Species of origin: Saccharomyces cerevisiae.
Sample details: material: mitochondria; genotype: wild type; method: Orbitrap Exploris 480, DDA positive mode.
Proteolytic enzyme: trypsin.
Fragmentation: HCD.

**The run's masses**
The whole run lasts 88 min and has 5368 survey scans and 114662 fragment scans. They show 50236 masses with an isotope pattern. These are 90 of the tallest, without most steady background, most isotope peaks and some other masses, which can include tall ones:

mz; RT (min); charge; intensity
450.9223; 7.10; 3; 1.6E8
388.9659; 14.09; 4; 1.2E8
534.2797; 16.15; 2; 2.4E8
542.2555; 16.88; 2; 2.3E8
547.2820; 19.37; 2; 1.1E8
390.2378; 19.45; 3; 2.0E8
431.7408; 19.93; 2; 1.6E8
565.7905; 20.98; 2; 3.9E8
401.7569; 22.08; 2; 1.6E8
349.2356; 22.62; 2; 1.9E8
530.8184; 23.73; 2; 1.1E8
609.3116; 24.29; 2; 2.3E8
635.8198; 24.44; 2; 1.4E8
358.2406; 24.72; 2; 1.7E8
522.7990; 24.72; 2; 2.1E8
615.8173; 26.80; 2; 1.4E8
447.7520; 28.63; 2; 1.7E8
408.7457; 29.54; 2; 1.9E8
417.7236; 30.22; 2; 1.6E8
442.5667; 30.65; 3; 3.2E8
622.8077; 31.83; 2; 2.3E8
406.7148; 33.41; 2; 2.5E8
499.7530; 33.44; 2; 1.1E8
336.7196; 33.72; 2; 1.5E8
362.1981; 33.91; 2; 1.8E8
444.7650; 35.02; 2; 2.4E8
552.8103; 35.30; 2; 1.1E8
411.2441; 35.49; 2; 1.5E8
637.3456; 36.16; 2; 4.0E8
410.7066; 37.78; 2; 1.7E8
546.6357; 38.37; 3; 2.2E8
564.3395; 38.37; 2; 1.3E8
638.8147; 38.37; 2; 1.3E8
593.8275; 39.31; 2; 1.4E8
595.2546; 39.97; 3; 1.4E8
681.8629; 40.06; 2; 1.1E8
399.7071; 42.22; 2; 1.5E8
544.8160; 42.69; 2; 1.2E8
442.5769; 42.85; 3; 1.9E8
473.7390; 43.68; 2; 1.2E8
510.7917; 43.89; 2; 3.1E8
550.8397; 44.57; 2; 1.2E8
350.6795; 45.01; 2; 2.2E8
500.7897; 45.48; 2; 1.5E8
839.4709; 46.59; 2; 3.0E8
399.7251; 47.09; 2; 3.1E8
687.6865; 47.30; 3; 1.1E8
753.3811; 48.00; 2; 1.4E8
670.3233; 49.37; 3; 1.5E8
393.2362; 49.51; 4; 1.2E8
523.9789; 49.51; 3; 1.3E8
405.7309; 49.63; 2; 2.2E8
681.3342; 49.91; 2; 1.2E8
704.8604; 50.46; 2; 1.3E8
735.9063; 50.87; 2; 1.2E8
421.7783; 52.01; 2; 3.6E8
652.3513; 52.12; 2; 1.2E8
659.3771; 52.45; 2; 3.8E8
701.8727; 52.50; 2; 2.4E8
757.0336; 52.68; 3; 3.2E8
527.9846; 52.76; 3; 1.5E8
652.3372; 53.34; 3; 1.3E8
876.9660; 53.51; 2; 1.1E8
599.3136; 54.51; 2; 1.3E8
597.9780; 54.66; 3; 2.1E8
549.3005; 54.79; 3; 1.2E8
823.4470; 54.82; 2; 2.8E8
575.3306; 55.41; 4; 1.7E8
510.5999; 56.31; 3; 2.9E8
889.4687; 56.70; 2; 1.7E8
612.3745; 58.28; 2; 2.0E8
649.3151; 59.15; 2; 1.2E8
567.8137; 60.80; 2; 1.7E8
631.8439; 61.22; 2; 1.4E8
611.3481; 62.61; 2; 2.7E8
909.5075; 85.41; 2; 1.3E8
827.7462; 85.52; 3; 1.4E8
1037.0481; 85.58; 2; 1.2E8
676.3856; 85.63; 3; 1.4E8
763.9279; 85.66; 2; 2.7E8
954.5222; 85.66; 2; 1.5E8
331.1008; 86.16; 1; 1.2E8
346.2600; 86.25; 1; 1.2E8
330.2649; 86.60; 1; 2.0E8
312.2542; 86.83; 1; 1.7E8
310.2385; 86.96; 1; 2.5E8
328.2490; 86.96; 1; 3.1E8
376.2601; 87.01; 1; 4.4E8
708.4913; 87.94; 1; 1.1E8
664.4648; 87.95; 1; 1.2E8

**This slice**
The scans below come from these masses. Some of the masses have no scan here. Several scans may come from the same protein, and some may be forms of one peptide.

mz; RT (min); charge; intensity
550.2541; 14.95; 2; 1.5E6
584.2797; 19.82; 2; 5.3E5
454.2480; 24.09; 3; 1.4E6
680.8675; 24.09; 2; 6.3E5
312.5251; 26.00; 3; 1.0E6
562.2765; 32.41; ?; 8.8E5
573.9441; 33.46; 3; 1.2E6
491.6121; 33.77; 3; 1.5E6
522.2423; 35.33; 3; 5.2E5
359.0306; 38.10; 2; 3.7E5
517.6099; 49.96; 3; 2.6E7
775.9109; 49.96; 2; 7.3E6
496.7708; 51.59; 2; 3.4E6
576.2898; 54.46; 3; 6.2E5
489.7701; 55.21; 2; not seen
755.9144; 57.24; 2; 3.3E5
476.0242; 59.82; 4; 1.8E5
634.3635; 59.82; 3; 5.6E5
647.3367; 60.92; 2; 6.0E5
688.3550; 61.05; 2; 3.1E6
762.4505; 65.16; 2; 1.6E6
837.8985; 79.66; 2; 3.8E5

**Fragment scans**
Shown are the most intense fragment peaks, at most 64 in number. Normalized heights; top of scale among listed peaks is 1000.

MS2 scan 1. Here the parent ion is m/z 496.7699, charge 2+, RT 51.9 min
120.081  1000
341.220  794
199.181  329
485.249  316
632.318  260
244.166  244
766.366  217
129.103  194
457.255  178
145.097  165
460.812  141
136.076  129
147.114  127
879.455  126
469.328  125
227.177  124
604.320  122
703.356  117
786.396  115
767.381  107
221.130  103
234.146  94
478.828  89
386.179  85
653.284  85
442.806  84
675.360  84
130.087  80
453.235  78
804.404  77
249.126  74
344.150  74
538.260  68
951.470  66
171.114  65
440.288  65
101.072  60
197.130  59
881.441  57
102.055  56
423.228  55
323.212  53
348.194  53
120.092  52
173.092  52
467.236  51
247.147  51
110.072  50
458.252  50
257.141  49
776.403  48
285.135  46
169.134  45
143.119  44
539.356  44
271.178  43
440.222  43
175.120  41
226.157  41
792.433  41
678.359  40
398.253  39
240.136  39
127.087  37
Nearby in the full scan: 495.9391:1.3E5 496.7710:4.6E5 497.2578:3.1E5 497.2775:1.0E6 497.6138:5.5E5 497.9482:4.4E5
Marked peaks: 147.11 (y1 +K) | 423.23 (y3 +FE) | 538.26 (y4 +D) | 653.28 (y5 +D) | 766.37 (y6 +L) | 879.46 (y7 +L) | 227.18 (b2 +IL) | 129.10 (y1-H2O) | 130.09 (y1-NH3) | 199.18 (a2) | 344.15 (int LDD) | 102.06 (imm E) | 120.08 (imm F)
First choice: ILLDDFEK
Est. probability: 0.99
Source protein: Mitochondrial intermediate peptidase (OCT1, P35999)
Probable second peptide in the scan: RDGGVFATFVVPPK, 3+, precursor 497.28. Ions: 244.17 (y2) | 341.22 (y3) | 386.18 (b4) | 440.29 (y4) | 485.25 (b5) | 539.36 (y5) | 632.32 (b6) | 703.36 (b7) | 804.40 (b8) | 951.47 (b9)

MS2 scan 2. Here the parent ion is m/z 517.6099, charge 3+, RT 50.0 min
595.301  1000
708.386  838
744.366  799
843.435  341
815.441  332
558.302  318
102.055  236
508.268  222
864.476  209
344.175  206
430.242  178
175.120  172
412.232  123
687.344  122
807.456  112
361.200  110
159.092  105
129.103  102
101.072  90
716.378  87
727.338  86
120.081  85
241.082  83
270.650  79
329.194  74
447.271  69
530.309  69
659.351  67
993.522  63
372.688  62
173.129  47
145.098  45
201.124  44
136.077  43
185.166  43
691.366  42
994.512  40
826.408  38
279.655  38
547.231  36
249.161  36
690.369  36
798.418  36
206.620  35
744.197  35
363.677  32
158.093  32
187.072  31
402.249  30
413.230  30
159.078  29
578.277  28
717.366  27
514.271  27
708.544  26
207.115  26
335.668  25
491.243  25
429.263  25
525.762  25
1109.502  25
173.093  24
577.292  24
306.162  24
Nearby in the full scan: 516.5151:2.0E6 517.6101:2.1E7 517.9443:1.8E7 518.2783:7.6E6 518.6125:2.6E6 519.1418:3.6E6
Marked peaks: 175.12 (y1 +R) | 361.20 (y2 +W) | 508.27 (y3 +F) | 595.30 (y4 +S) | 708.39 (y5 +I) | 807.46 (y6 +V) | 864.48 (y7 +G) | 993.52 (y8 +E) | 329.19 (b3 +RTA) | 430.24 (b4 +T) | 558.30 (b5 +Q) | 279.66 (b5^2) | 687.34 (b6 +E) | 344.18 (b6^2) | 744.37 (b7 +G) | 372.69 (b7^2) | 843.44 (b8 +V) | 158.09 (y1-NH3) | 491.24 (y3-NH3) | 577.29 (y4-H2O) | 578.28 (y4-NH3) | 690.37 (y5-H2O) | 412.23 (b4-H2O) | 206.62 (b4-H2O^2) | 270.65 (b5-H2O^2) | 727.34 (b7-NH3) | 363.68 (b7-H2O^2) | 826.41 (b8-NH3) | 402.25 (a4) | 530.31 (a5) | 659.35 (a6) | 815.44 (a8) | 145.10 (int TA-CO) | 159.08 (int EG-CO) | 173.09 (int TA) | 173.13 (int IS-CO) | 187.07 (int EG) | 201.12 (int IS) | 101.07 (imm Q) | 102.06 (imm E) | 120.08 (imm F) | 159.09 (imm W)
First choice: RTATQEGVISFWR
Est. probability: 0.99
Source protein: ADP,ATP carrier protein 2 (PET9, P18239)

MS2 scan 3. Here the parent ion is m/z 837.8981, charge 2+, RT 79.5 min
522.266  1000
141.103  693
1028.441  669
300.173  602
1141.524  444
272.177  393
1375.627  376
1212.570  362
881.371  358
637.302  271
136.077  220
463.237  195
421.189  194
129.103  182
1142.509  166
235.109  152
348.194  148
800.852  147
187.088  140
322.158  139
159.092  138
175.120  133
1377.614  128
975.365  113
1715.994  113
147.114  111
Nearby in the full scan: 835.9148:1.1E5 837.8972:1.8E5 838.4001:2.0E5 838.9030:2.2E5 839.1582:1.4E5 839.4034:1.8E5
Marked peaks: 175.12 (y1 +R) | 522.27 (y4 +PYS) | 637.30 (y5 +D) | 881.37 (y7 +ED) | 1028.44 (y8 +F) | 1141.52 (y9 +L) | 1212.57 (y10 +A) | 1375.63 (y11 +Y) | 300.17 (b2 +IW) | 463.24 (b3 +Y) | 272.18 (a2) | 235.11 (int YA) | 348.19 (int YAL) | 421.19 (int WYA) | 136.08 (imm Y) | 159.09 (imm W)
First choice: IWYALFEDDPYSR
Est. probability: 0.99
Source protein: Mitochondrial intermediate peptidase (OCT1, P35999)

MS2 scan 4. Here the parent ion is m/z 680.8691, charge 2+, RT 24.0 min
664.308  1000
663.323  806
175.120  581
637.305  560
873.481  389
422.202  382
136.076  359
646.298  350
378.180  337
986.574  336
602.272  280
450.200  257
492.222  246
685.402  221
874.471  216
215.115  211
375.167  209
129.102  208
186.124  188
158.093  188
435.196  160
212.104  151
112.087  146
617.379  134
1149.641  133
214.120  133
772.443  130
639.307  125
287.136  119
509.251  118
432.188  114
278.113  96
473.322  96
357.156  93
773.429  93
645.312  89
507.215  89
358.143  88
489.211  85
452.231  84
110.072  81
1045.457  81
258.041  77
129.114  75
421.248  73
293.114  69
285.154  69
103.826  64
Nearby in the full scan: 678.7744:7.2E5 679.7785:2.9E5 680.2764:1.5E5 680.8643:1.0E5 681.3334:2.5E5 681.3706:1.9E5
Marked peaks: 473.32 (y4) | 685.40 (y6 +PD) | 772.44 (y7 +S) | 873.48 (y8 +T) | 986.57 (y9 +L) | 1149.64 (y10 +Y) | 212.10 (b2 +NP) | 375.17 (b3 +Y) | 129.10 (y1-H2O) | 357.16 (b3-H2O) | 358.14 (b3-NH3) | 112.09 (imm R-NH3) | 129.11 (imm R) | 136.08 (imm Y)
First choice: NPYLTSPDGLRK
Est. probability: 0.99
Source protein: Mitochondrial intermediate peptidase (OCT1, P35999)

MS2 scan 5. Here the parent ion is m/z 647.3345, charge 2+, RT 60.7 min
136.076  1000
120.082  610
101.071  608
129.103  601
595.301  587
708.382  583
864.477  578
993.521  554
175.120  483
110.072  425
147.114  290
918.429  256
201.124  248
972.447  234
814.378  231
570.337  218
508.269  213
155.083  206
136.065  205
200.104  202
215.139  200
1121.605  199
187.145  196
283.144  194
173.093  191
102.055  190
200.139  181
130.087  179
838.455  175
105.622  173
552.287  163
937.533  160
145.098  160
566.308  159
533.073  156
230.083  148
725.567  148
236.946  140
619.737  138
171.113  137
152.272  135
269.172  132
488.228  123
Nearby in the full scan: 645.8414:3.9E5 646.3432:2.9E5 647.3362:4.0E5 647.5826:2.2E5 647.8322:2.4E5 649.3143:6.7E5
Against scan 2, this peptide measures about 257.15 Da lighter. The peaks in common include that scan's y1, y3, y4, y5, y7 and y8. Moved by the same mass: that scan's b4 to 173.09 (b2 here).
Marked peaks: 175.12 (y1 +R) | 508.27 (y3 +FW) | 595.30 (y4 +S) | 708.38 (y5 +I) | 864.48 (y7 +GV) | 993.52 (y8 +E) | 173.09 (b2 +AT) | 552.29 (y9-H2O^2) | 155.08 (b2-H2O) | 283.14 (b3-H2O) | 145.10 (a2) | 101.07 (imm Q) | 102.06 (imm E) | 120.08 (imm F)
First choice: ATQEGVISFWR
Est. probability: 0.99
Source protein: ADP,ATP carrier protein 2 (PET9, P18239)

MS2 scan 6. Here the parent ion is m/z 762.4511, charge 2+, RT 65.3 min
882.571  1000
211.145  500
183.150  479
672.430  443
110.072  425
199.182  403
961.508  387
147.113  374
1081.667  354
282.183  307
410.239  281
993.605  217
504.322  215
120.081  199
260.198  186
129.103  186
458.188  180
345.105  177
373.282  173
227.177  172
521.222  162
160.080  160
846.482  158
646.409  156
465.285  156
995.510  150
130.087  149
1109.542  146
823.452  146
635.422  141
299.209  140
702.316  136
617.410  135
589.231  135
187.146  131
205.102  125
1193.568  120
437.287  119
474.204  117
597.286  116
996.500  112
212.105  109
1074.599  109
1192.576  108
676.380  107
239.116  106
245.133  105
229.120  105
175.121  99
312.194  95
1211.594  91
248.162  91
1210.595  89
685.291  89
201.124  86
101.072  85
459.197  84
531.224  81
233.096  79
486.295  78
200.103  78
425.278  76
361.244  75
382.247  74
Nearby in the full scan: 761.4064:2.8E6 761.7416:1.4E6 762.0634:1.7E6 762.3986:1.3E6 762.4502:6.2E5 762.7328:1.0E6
Marked peaks: 147.11 (y1 +K) | 248.16 (y2 +T) | 361.24 (y3 +L) | 672.43 (y6 +PTL) | 882.57 (y8 +PL) | 1081.67 (y10 +AQ) | 646.41 (y12^2 +PL) | 233.10 (b2 +MT) | 129.10 (y1-H2O) | 130.09 (y1-NH3) | 993.61 (y9-NH3) | 205.10 (a2) | 282.18 (int PLA) | 312.19 (int TPL) | 410.24 (int PLAQ) | 425.28 (int LPTL) | 101.07 (imm Q)
First choice: MTPLAQPLPTLLTK
Est. probability: 0.99
Source protein: Protein PET54 (PET54, P10834)

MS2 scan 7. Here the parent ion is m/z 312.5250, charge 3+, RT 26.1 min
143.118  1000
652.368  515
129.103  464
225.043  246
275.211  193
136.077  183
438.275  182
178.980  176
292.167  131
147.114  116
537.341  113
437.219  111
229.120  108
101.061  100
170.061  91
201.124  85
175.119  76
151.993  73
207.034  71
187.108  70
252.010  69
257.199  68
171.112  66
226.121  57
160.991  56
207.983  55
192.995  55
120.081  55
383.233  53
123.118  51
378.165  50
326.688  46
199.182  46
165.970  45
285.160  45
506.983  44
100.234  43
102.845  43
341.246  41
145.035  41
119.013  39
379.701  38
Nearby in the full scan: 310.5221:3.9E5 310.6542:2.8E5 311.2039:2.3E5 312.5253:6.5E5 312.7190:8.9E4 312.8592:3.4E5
Marked peaks: 147.11 (y1 +K) | 275.21 (y2 +K) | 438.28 (y3 +Y) | 537.34 (y4 +V) | 652.37 (y5 +D) | 326.69 (y5^2) | 383.23 (y6^2 +I) | 171.11 (b2 +GL) | 129.10 (y1-H2O) | 257.20 (y2-H2O) | 143.12 (a2) | 201.12 (int ID-CO) | 229.12 (int ID) | 292.17 (int YK) | 136.08 (imm Y)
First choice: GLIDVYKK
Est. probability: 0.65
Competing matches: GLLDVYKK, probability 0.30
Leucine and isoleucine cannot be told apart here.
Source protein: ADP,ATP carrier protein 2 (PET9, P18239) (or a close relative)

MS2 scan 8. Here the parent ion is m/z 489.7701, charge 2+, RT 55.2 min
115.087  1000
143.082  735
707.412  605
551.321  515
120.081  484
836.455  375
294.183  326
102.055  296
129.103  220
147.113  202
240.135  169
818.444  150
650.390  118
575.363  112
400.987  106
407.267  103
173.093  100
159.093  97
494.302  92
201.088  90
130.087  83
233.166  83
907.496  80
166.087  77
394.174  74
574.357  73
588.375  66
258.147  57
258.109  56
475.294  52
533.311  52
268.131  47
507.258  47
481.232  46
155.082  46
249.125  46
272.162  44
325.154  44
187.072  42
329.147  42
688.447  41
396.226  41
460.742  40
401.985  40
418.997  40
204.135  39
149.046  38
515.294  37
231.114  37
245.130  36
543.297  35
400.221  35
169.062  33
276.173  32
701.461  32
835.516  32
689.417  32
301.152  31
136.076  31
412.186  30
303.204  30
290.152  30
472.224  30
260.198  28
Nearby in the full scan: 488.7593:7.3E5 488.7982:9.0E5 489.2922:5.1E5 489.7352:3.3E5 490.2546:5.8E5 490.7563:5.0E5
Marked peaks: 147.11 (y1 +K) | 294.18 (y2 +F) | 407.27 (y3 +L) | 494.30 (y4 +S) | 551.32 (y5 +G) | 650.39 (y6 +V) | 707.41 (y7 +G) | 836.46 (y8 +E) | 907.50 (y9 +A) | 143.08 (b2 +AA) | 329.15 (b4 +EG) | 129.10 (y1-H2O) | 130.09 (y1-NH3) | 276.17 (y2-H2O) | 533.31 (y5-H2O) | 818.44 (y8-H2O) | 115.09 (a2) | 301.15 (a4) | 169.06 (int EG-H2O) | 173.09 (int AE-CO) | 187.07 (int EG) | 201.09 (int AE) | 240.14 (int GSL-H2O) | 258.11 (int AEG) | 258.15 (int GSL) | 102.06 (imm E) | 120.08 (imm F)
First choice: AAEGVGSLFK
Est. probability: 0.99
Source protein: ADP,ATP carrier protein 2 (PET9, P18239)

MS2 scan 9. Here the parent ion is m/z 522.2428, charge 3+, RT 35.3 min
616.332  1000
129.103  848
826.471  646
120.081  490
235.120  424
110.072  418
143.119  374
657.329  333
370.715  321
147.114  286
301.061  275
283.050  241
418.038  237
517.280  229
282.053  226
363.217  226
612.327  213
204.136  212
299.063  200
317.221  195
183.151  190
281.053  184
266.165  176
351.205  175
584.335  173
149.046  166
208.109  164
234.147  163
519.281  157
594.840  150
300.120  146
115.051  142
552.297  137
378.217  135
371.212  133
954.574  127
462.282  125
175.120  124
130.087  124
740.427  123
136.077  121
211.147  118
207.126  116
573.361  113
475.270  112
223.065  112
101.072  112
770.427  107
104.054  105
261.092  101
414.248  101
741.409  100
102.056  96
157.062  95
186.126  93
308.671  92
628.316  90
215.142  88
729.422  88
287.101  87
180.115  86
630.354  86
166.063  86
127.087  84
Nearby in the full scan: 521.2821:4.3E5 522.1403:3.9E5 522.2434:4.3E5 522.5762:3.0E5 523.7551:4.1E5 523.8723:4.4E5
Marked peaks: 234.15 (y2 +KS) | 657.33 (y6) | 770.43 (y7 +I) | 115.05 (b2 +GG) | 101.07 (imm Q) | 102.06 (imm E) | 104.05 (imm M) | 110.07 (imm H) | 120.08 (imm F)
First choice: GGSDAMEFIAQSHKS
Est. probability: 0.90
Source protein: Mitochondrial intermediate peptidase (OCT1, P35999)

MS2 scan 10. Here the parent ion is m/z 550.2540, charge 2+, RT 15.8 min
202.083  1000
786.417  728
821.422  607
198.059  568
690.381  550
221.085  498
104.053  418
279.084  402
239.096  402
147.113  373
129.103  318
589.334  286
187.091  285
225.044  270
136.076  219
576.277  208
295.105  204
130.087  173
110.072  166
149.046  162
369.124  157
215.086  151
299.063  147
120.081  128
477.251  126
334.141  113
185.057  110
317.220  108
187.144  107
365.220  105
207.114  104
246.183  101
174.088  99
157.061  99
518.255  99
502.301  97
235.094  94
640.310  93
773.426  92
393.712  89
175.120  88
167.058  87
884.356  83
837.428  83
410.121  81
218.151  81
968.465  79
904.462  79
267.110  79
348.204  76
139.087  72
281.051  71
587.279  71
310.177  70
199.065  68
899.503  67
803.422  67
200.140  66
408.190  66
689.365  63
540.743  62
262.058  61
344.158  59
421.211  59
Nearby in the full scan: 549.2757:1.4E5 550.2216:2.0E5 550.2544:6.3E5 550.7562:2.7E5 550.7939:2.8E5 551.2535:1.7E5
Marked peaks: 147.11 (y1 +K) | 246.18 (y2 +V) | 317.22 (y3 +A) | 502.30 (y5 +GQ) | 589.33 (y6 +S) | 690.38 (y7 +T) | 821.42 (y8 +M) | 968.47 (y9 +M(+15.99)) | 279.08 (b2 +MM(+15.99)) | 410.12 (b3 +M) | 129.10 (y1-H2O) | 130.09 (y1-NH3) | 904.46 (y9-CH4SO) | 215.09 (b2-CH4SO) | 518.26 (p-CH4SO^2) | 344.16 (int SGQA) | 104.05 (imm M)
First choice: MM(+15.99)MTSGQAVK
Est. probability: 0.90
Competing matches: M(+15.99)MMTSGQAVK, probability 0.10
Localization is not certain.
Source protein: ADP,ATP carrier protein 2 (PET9, P18239) (or a close relative)

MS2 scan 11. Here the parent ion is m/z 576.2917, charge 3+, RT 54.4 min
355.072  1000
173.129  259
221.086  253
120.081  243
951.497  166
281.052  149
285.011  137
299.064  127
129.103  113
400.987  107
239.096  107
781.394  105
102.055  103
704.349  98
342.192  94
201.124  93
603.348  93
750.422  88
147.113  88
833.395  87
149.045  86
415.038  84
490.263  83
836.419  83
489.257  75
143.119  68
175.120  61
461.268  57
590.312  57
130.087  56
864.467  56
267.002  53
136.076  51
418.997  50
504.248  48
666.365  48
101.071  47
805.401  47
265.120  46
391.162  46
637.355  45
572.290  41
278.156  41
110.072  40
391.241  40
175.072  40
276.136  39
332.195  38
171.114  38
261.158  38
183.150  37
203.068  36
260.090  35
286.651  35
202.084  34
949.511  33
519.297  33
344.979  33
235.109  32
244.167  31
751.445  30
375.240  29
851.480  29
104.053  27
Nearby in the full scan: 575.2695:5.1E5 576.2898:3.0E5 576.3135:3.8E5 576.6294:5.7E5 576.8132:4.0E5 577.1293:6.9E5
Marked peaks: 147.11 (y1 +K) | 278.16 (y2 +M) | 391.24 (y3 +L) | 519.30 (y4 +Q) | 666.37 (y5 +F) | 781.39 (y6 +D) | 342.19 (b3 +RGQ) | 489.26 (b4 +F) | 590.31 (b5 +T) | 704.35 (b6 +N) | 833.40 (b7 +E) | 129.10 (y1-H2O) | 130.09 (y1-NH3) | 572.29 (b5-H2O) | 286.65 (b5-H2O^2) | 805.40 (a7) | 391.16 (int DFQ) | 504.25 (int LDFQ) | 101.07 (imm Q) | 102.06 (imm E) | 104.05 (imm M) | 120.08 (imm F)
First choice: RGQFTNELDFQLMK
Est. probability: 0.99
Source protein: Protein PET54 (PET54, P10834)

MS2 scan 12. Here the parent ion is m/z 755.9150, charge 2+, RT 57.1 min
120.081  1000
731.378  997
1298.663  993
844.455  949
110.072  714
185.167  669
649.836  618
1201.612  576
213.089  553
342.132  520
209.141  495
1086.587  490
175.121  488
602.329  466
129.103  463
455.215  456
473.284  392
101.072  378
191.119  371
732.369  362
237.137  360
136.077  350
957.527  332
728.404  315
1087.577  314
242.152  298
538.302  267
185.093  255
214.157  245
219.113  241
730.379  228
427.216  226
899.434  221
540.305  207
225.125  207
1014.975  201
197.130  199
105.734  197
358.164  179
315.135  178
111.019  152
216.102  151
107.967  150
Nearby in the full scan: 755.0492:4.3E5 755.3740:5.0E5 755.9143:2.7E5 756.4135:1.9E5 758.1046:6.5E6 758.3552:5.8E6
Marked peaks: 175.12 (y1 +R) | 473.28 (y4 +GQL) | 602.33 (y5 +E) | 731.38 (y6 +E) | 844.46 (y7 +L) | 1086.59 (y9 +EL) | 1201.61 (y10 +D) | 1298.66 (y11 +P) | 649.84 (y11^2) | 185.17 (a2) | 185.09 (int PD-CO) | 213.09 (int PD) | 214.16 (int QL-CO) | 242.15 (int QL) | 342.13 (int PDE) | 358.16 (int DEL) | 455.22 (int IPDE) | 101.07 (imm Q)
First choice: VIPDELLEEGQLR
Est. probability: 0.99
Source protein: Cytochrome c oxidase subunit 2 (COX2, P00410)

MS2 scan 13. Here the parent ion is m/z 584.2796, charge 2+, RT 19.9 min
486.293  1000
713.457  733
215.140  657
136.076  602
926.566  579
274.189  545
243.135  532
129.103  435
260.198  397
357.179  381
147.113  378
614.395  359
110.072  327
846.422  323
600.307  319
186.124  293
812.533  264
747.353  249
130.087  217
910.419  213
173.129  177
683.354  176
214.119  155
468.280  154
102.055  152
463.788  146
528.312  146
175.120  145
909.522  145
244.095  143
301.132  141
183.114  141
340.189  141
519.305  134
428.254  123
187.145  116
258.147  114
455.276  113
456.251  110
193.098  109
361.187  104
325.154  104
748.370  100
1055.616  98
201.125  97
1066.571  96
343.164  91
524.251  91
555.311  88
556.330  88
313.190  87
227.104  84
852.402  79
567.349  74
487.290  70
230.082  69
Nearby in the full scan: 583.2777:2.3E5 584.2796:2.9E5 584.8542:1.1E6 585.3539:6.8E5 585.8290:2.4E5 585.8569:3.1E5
Marked peaks: 175.12 (y1 +R) | 274.19 (y2 +V) | 600.31 (y5 +NPD) | 747.35 (y6 +M(+15.99)) | 910.42 (y7 +Y) | 258.15 (b3 +SGI) | 683.35 (y6-CH4SO) | 846.42 (y7-CH4SO) | 136.08 (imm Y)
First choice: SGIYM(+15.99)NPDVR
Est. probability: 0.99
Source protein: Mitochondrial intermediate peptidase (OCT1, P35999)
Probable second peptide in the scan: LENVVKPEIK, 2+, precursor 584.85. Ions: 147.11 (y1) | 243.14 (b2) | 260.20 (y2) | 357.18 (b3) | 456.25 (b4) | 486.29 (y4) | 614.40 (y5) | 713.46 (y6) | 812.53 (y7) | 1055.62 (y9)

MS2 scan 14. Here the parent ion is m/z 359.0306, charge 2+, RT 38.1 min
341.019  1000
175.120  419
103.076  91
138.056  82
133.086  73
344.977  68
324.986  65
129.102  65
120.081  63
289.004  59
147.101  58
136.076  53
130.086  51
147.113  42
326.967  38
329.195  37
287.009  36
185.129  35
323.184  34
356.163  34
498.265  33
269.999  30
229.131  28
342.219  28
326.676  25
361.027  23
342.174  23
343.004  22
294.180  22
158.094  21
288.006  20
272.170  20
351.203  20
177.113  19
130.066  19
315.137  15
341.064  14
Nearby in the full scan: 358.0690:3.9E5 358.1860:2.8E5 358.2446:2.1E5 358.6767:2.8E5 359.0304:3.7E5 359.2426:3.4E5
Marked peaks: no assignments
First choice: none found

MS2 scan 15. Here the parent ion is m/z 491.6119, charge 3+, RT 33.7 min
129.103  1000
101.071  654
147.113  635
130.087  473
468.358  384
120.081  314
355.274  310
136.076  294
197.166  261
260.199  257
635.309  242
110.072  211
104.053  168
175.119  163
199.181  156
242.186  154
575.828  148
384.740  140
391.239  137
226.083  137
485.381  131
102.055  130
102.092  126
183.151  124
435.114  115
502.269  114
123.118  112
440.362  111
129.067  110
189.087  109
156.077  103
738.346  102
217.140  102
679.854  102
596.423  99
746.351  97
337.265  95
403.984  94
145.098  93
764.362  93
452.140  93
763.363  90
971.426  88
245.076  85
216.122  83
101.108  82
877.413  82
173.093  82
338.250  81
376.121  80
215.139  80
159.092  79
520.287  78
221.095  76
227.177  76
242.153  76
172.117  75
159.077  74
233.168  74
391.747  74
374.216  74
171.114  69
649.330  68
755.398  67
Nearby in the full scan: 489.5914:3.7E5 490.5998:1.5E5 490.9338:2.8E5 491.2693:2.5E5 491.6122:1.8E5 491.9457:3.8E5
Marked peaks: 147.11 (y1 +K) | 260.20 (y2 +L) | 391.24 (y3 +M) | 520.29 (y4 +E) | 635.31 (y5 +D) | 763.36 (y6 +Q) | 877.41 (y7 +N) | 242.19 (b2 +KL) | 355.27 (b3 +L) | 468.36 (b4 +I) | 596.42 (b5 +Q) | 129.10 (y1-H2O) | 130.09 (y1-NH3) | 374.22 (y3-NH3) | 502.27 (y4-H2O) | 746.35 (y6-NH3) | 337.27 (b3-H2O) | 338.25 (b3-NH3) | 101.11 (a1) | 440.36 (a4) | 376.12 (int DEM) | 101.07 (imm Q) | 102.06 (imm E) | 104.05 (imm M)
First choice: KLLIQNQDEMLK
Est. probability: 0.65
Competing matches: KILIQNQDEMIK, probability 0.30
Leucine and isoleucine cannot be told apart here.
Source protein: ADP,ATP carrier protein 2 (PET9, P18239) (or a close relative)

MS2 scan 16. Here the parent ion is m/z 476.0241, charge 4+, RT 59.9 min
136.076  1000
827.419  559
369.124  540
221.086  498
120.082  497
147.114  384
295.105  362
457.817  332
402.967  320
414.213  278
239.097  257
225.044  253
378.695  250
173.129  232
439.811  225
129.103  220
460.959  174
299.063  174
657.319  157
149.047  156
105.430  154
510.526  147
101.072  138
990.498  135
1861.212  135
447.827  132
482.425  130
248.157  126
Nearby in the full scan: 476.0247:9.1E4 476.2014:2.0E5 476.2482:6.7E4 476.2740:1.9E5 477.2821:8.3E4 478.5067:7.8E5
Marked peaks: 147.11 (y1 +K) | 248.16 (y2 +T) | 657.32 (b5) | 378.70 (b6^2 +V) | 827.42 (b7 +A) | 414.21 (b7^2) | 990.50 (b8 +Y) | 129.10 (y1-H2O) | 101.07 (imm Q) | 120.08 (imm F) | 136.08 (imm Y)
First choice: RHSEFVAYPIQLLVTK
Est. probability: 0.90
Source protein: ATP-dependent molecular chaperone HSC82 (HSC82, P15108)

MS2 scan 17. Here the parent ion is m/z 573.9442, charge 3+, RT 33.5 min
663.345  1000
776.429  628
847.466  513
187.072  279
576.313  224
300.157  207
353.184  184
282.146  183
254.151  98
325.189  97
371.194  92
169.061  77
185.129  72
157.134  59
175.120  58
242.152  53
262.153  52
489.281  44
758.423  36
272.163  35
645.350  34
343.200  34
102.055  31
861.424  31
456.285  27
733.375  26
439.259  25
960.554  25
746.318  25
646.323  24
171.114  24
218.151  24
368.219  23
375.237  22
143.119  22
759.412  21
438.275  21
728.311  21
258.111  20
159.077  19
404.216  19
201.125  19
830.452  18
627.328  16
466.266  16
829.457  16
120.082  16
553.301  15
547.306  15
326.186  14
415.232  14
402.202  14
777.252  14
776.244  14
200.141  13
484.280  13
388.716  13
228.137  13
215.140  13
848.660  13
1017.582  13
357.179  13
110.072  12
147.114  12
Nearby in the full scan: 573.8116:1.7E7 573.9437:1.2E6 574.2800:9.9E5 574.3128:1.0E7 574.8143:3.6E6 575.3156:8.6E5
Marked peaks: 175.12 (y1 +R) | 547.31 (y4 +MLQ) | 733.38 (y6 +AD) | 861.42 (y7 +Q) | 746.32 (b7) | 728.31 (b7-H2O) | 102.06 (imm E) | 110.07 (imm H)
First choice: HYGTGETIQADMLQR
Est. probability: 0.90
Source protein: Mitochondrial intermediate peptidase (OCT1, P35999)

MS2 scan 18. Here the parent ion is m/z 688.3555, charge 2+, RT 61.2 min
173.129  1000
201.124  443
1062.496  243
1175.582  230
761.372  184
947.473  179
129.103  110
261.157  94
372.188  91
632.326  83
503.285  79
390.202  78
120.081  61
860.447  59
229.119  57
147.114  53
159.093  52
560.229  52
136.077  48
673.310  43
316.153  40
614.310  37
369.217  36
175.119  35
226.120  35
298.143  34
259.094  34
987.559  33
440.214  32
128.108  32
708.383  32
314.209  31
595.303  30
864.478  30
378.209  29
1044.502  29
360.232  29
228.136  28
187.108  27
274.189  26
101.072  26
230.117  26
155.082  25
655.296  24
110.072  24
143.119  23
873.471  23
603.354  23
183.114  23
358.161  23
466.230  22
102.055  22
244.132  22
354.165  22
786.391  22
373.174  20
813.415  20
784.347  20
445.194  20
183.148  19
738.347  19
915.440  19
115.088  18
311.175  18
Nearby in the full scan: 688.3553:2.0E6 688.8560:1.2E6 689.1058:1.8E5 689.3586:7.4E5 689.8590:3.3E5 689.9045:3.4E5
Marked peaks: 147.11 (y1 +K) | 261.16 (y2 +N) | 390.20 (y3 +E) | 503.29 (y4 +I) | 632.33 (y5 +E) | 761.37 (y6 +E) | 860.45 (y7 +V) | 947.47 (y8 +S) | 1062.50 (y9 +D) | 1175.58 (y10 +L) | 201.12 (b2 +SI) | 314.21 (b3 +L) | 129.10 (y1-H2O) | 244.13 (y2-NH3) | 372.19 (y3-H2O) | 373.17 (y3-NH3) | 614.31 (y5-H2O) | 1044.50 (y9-H2O) | 183.11 (b2-H2O) | 173.13 (a2) | 187.11 (int SV) | 229.12 (int LD) | 259.09 (int EE) | 298.14 (int LDS-H2O) | 316.15 (int LDS) | 358.16 (int VEE) | 445.19 (int SVEE) | 102.06 (imm E)
First choice: SILDSVEEIENK
Est. probability: 0.99
Source protein: Protein PET54 (PET54, P10834)

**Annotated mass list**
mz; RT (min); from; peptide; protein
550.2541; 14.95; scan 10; MM(+15.99)MTSGQAVK (site uncertain); PET9 (or a close relative)
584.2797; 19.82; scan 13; SGIYM(+15.99)NPDVR; OCT1
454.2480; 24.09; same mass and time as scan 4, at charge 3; NPYLTSPDGLRK; OCT1
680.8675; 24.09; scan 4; NPYLTSPDGLRK; OCT1
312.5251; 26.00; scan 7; GLIDVYKK (I or L uncertain); PET9 (or a close relative)
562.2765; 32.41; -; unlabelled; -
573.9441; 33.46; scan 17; HYGTGETIQADMLQR; OCT1
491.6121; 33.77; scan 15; KLLIQNQDEMLK (I or L uncertain); PET9 (or a close relative)
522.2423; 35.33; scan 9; GGSDAMEFIAQSHKS; OCT1
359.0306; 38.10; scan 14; unlabelled; -
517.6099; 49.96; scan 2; RTATQEGVISFWR; PET9
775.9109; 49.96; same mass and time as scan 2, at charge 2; RTATQEGVISFWR; PET9
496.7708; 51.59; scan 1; ILLDDFEK; OCT1
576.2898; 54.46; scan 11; RGQFTNELDFQLMK; PET54
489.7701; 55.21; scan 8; AAEGVGSLFK; PET9
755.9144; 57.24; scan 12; VIPDELLEEGQLR; COX2
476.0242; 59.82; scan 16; RHSEFVAYPIQLLVTK; HSC82
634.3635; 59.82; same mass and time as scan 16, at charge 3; RHSEFVAYPIQLLVTK; HSC82
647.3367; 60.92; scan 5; ATQEGVISFWR; PET9
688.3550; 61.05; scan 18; SILDSVEEIENK; PET54
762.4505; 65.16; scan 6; MTPLAQPLPTLLTK; PET54
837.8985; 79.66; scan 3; IWYALFEDDPYSR; OCT1

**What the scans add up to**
- Scans 1, 3, 4, 9, 13 and 17: 6 peptides of Mitochondrial intermediate peptidase (OCT1, P35999). These scans cover residues 80-91, 200-217, 609-623, 711-723 and 758-772 of its 772 residues.
- Scans 2, 5, 7, 8, 10 and 15: 6 peptides of ADP,ATP carrier protein 2 (PET9, P18239). These scans cover residues 48-59, 76-88, 172-179, 255-264 and 277-286 of its 318 residues. 3 of the peptides could also come from a close relative.
- Scans 6, 11 and 18: 3 peptides of Protein PET54 (PET54, P10834). These scans cover residues 80-93, 135-148 and 187-198 of its 293 residues.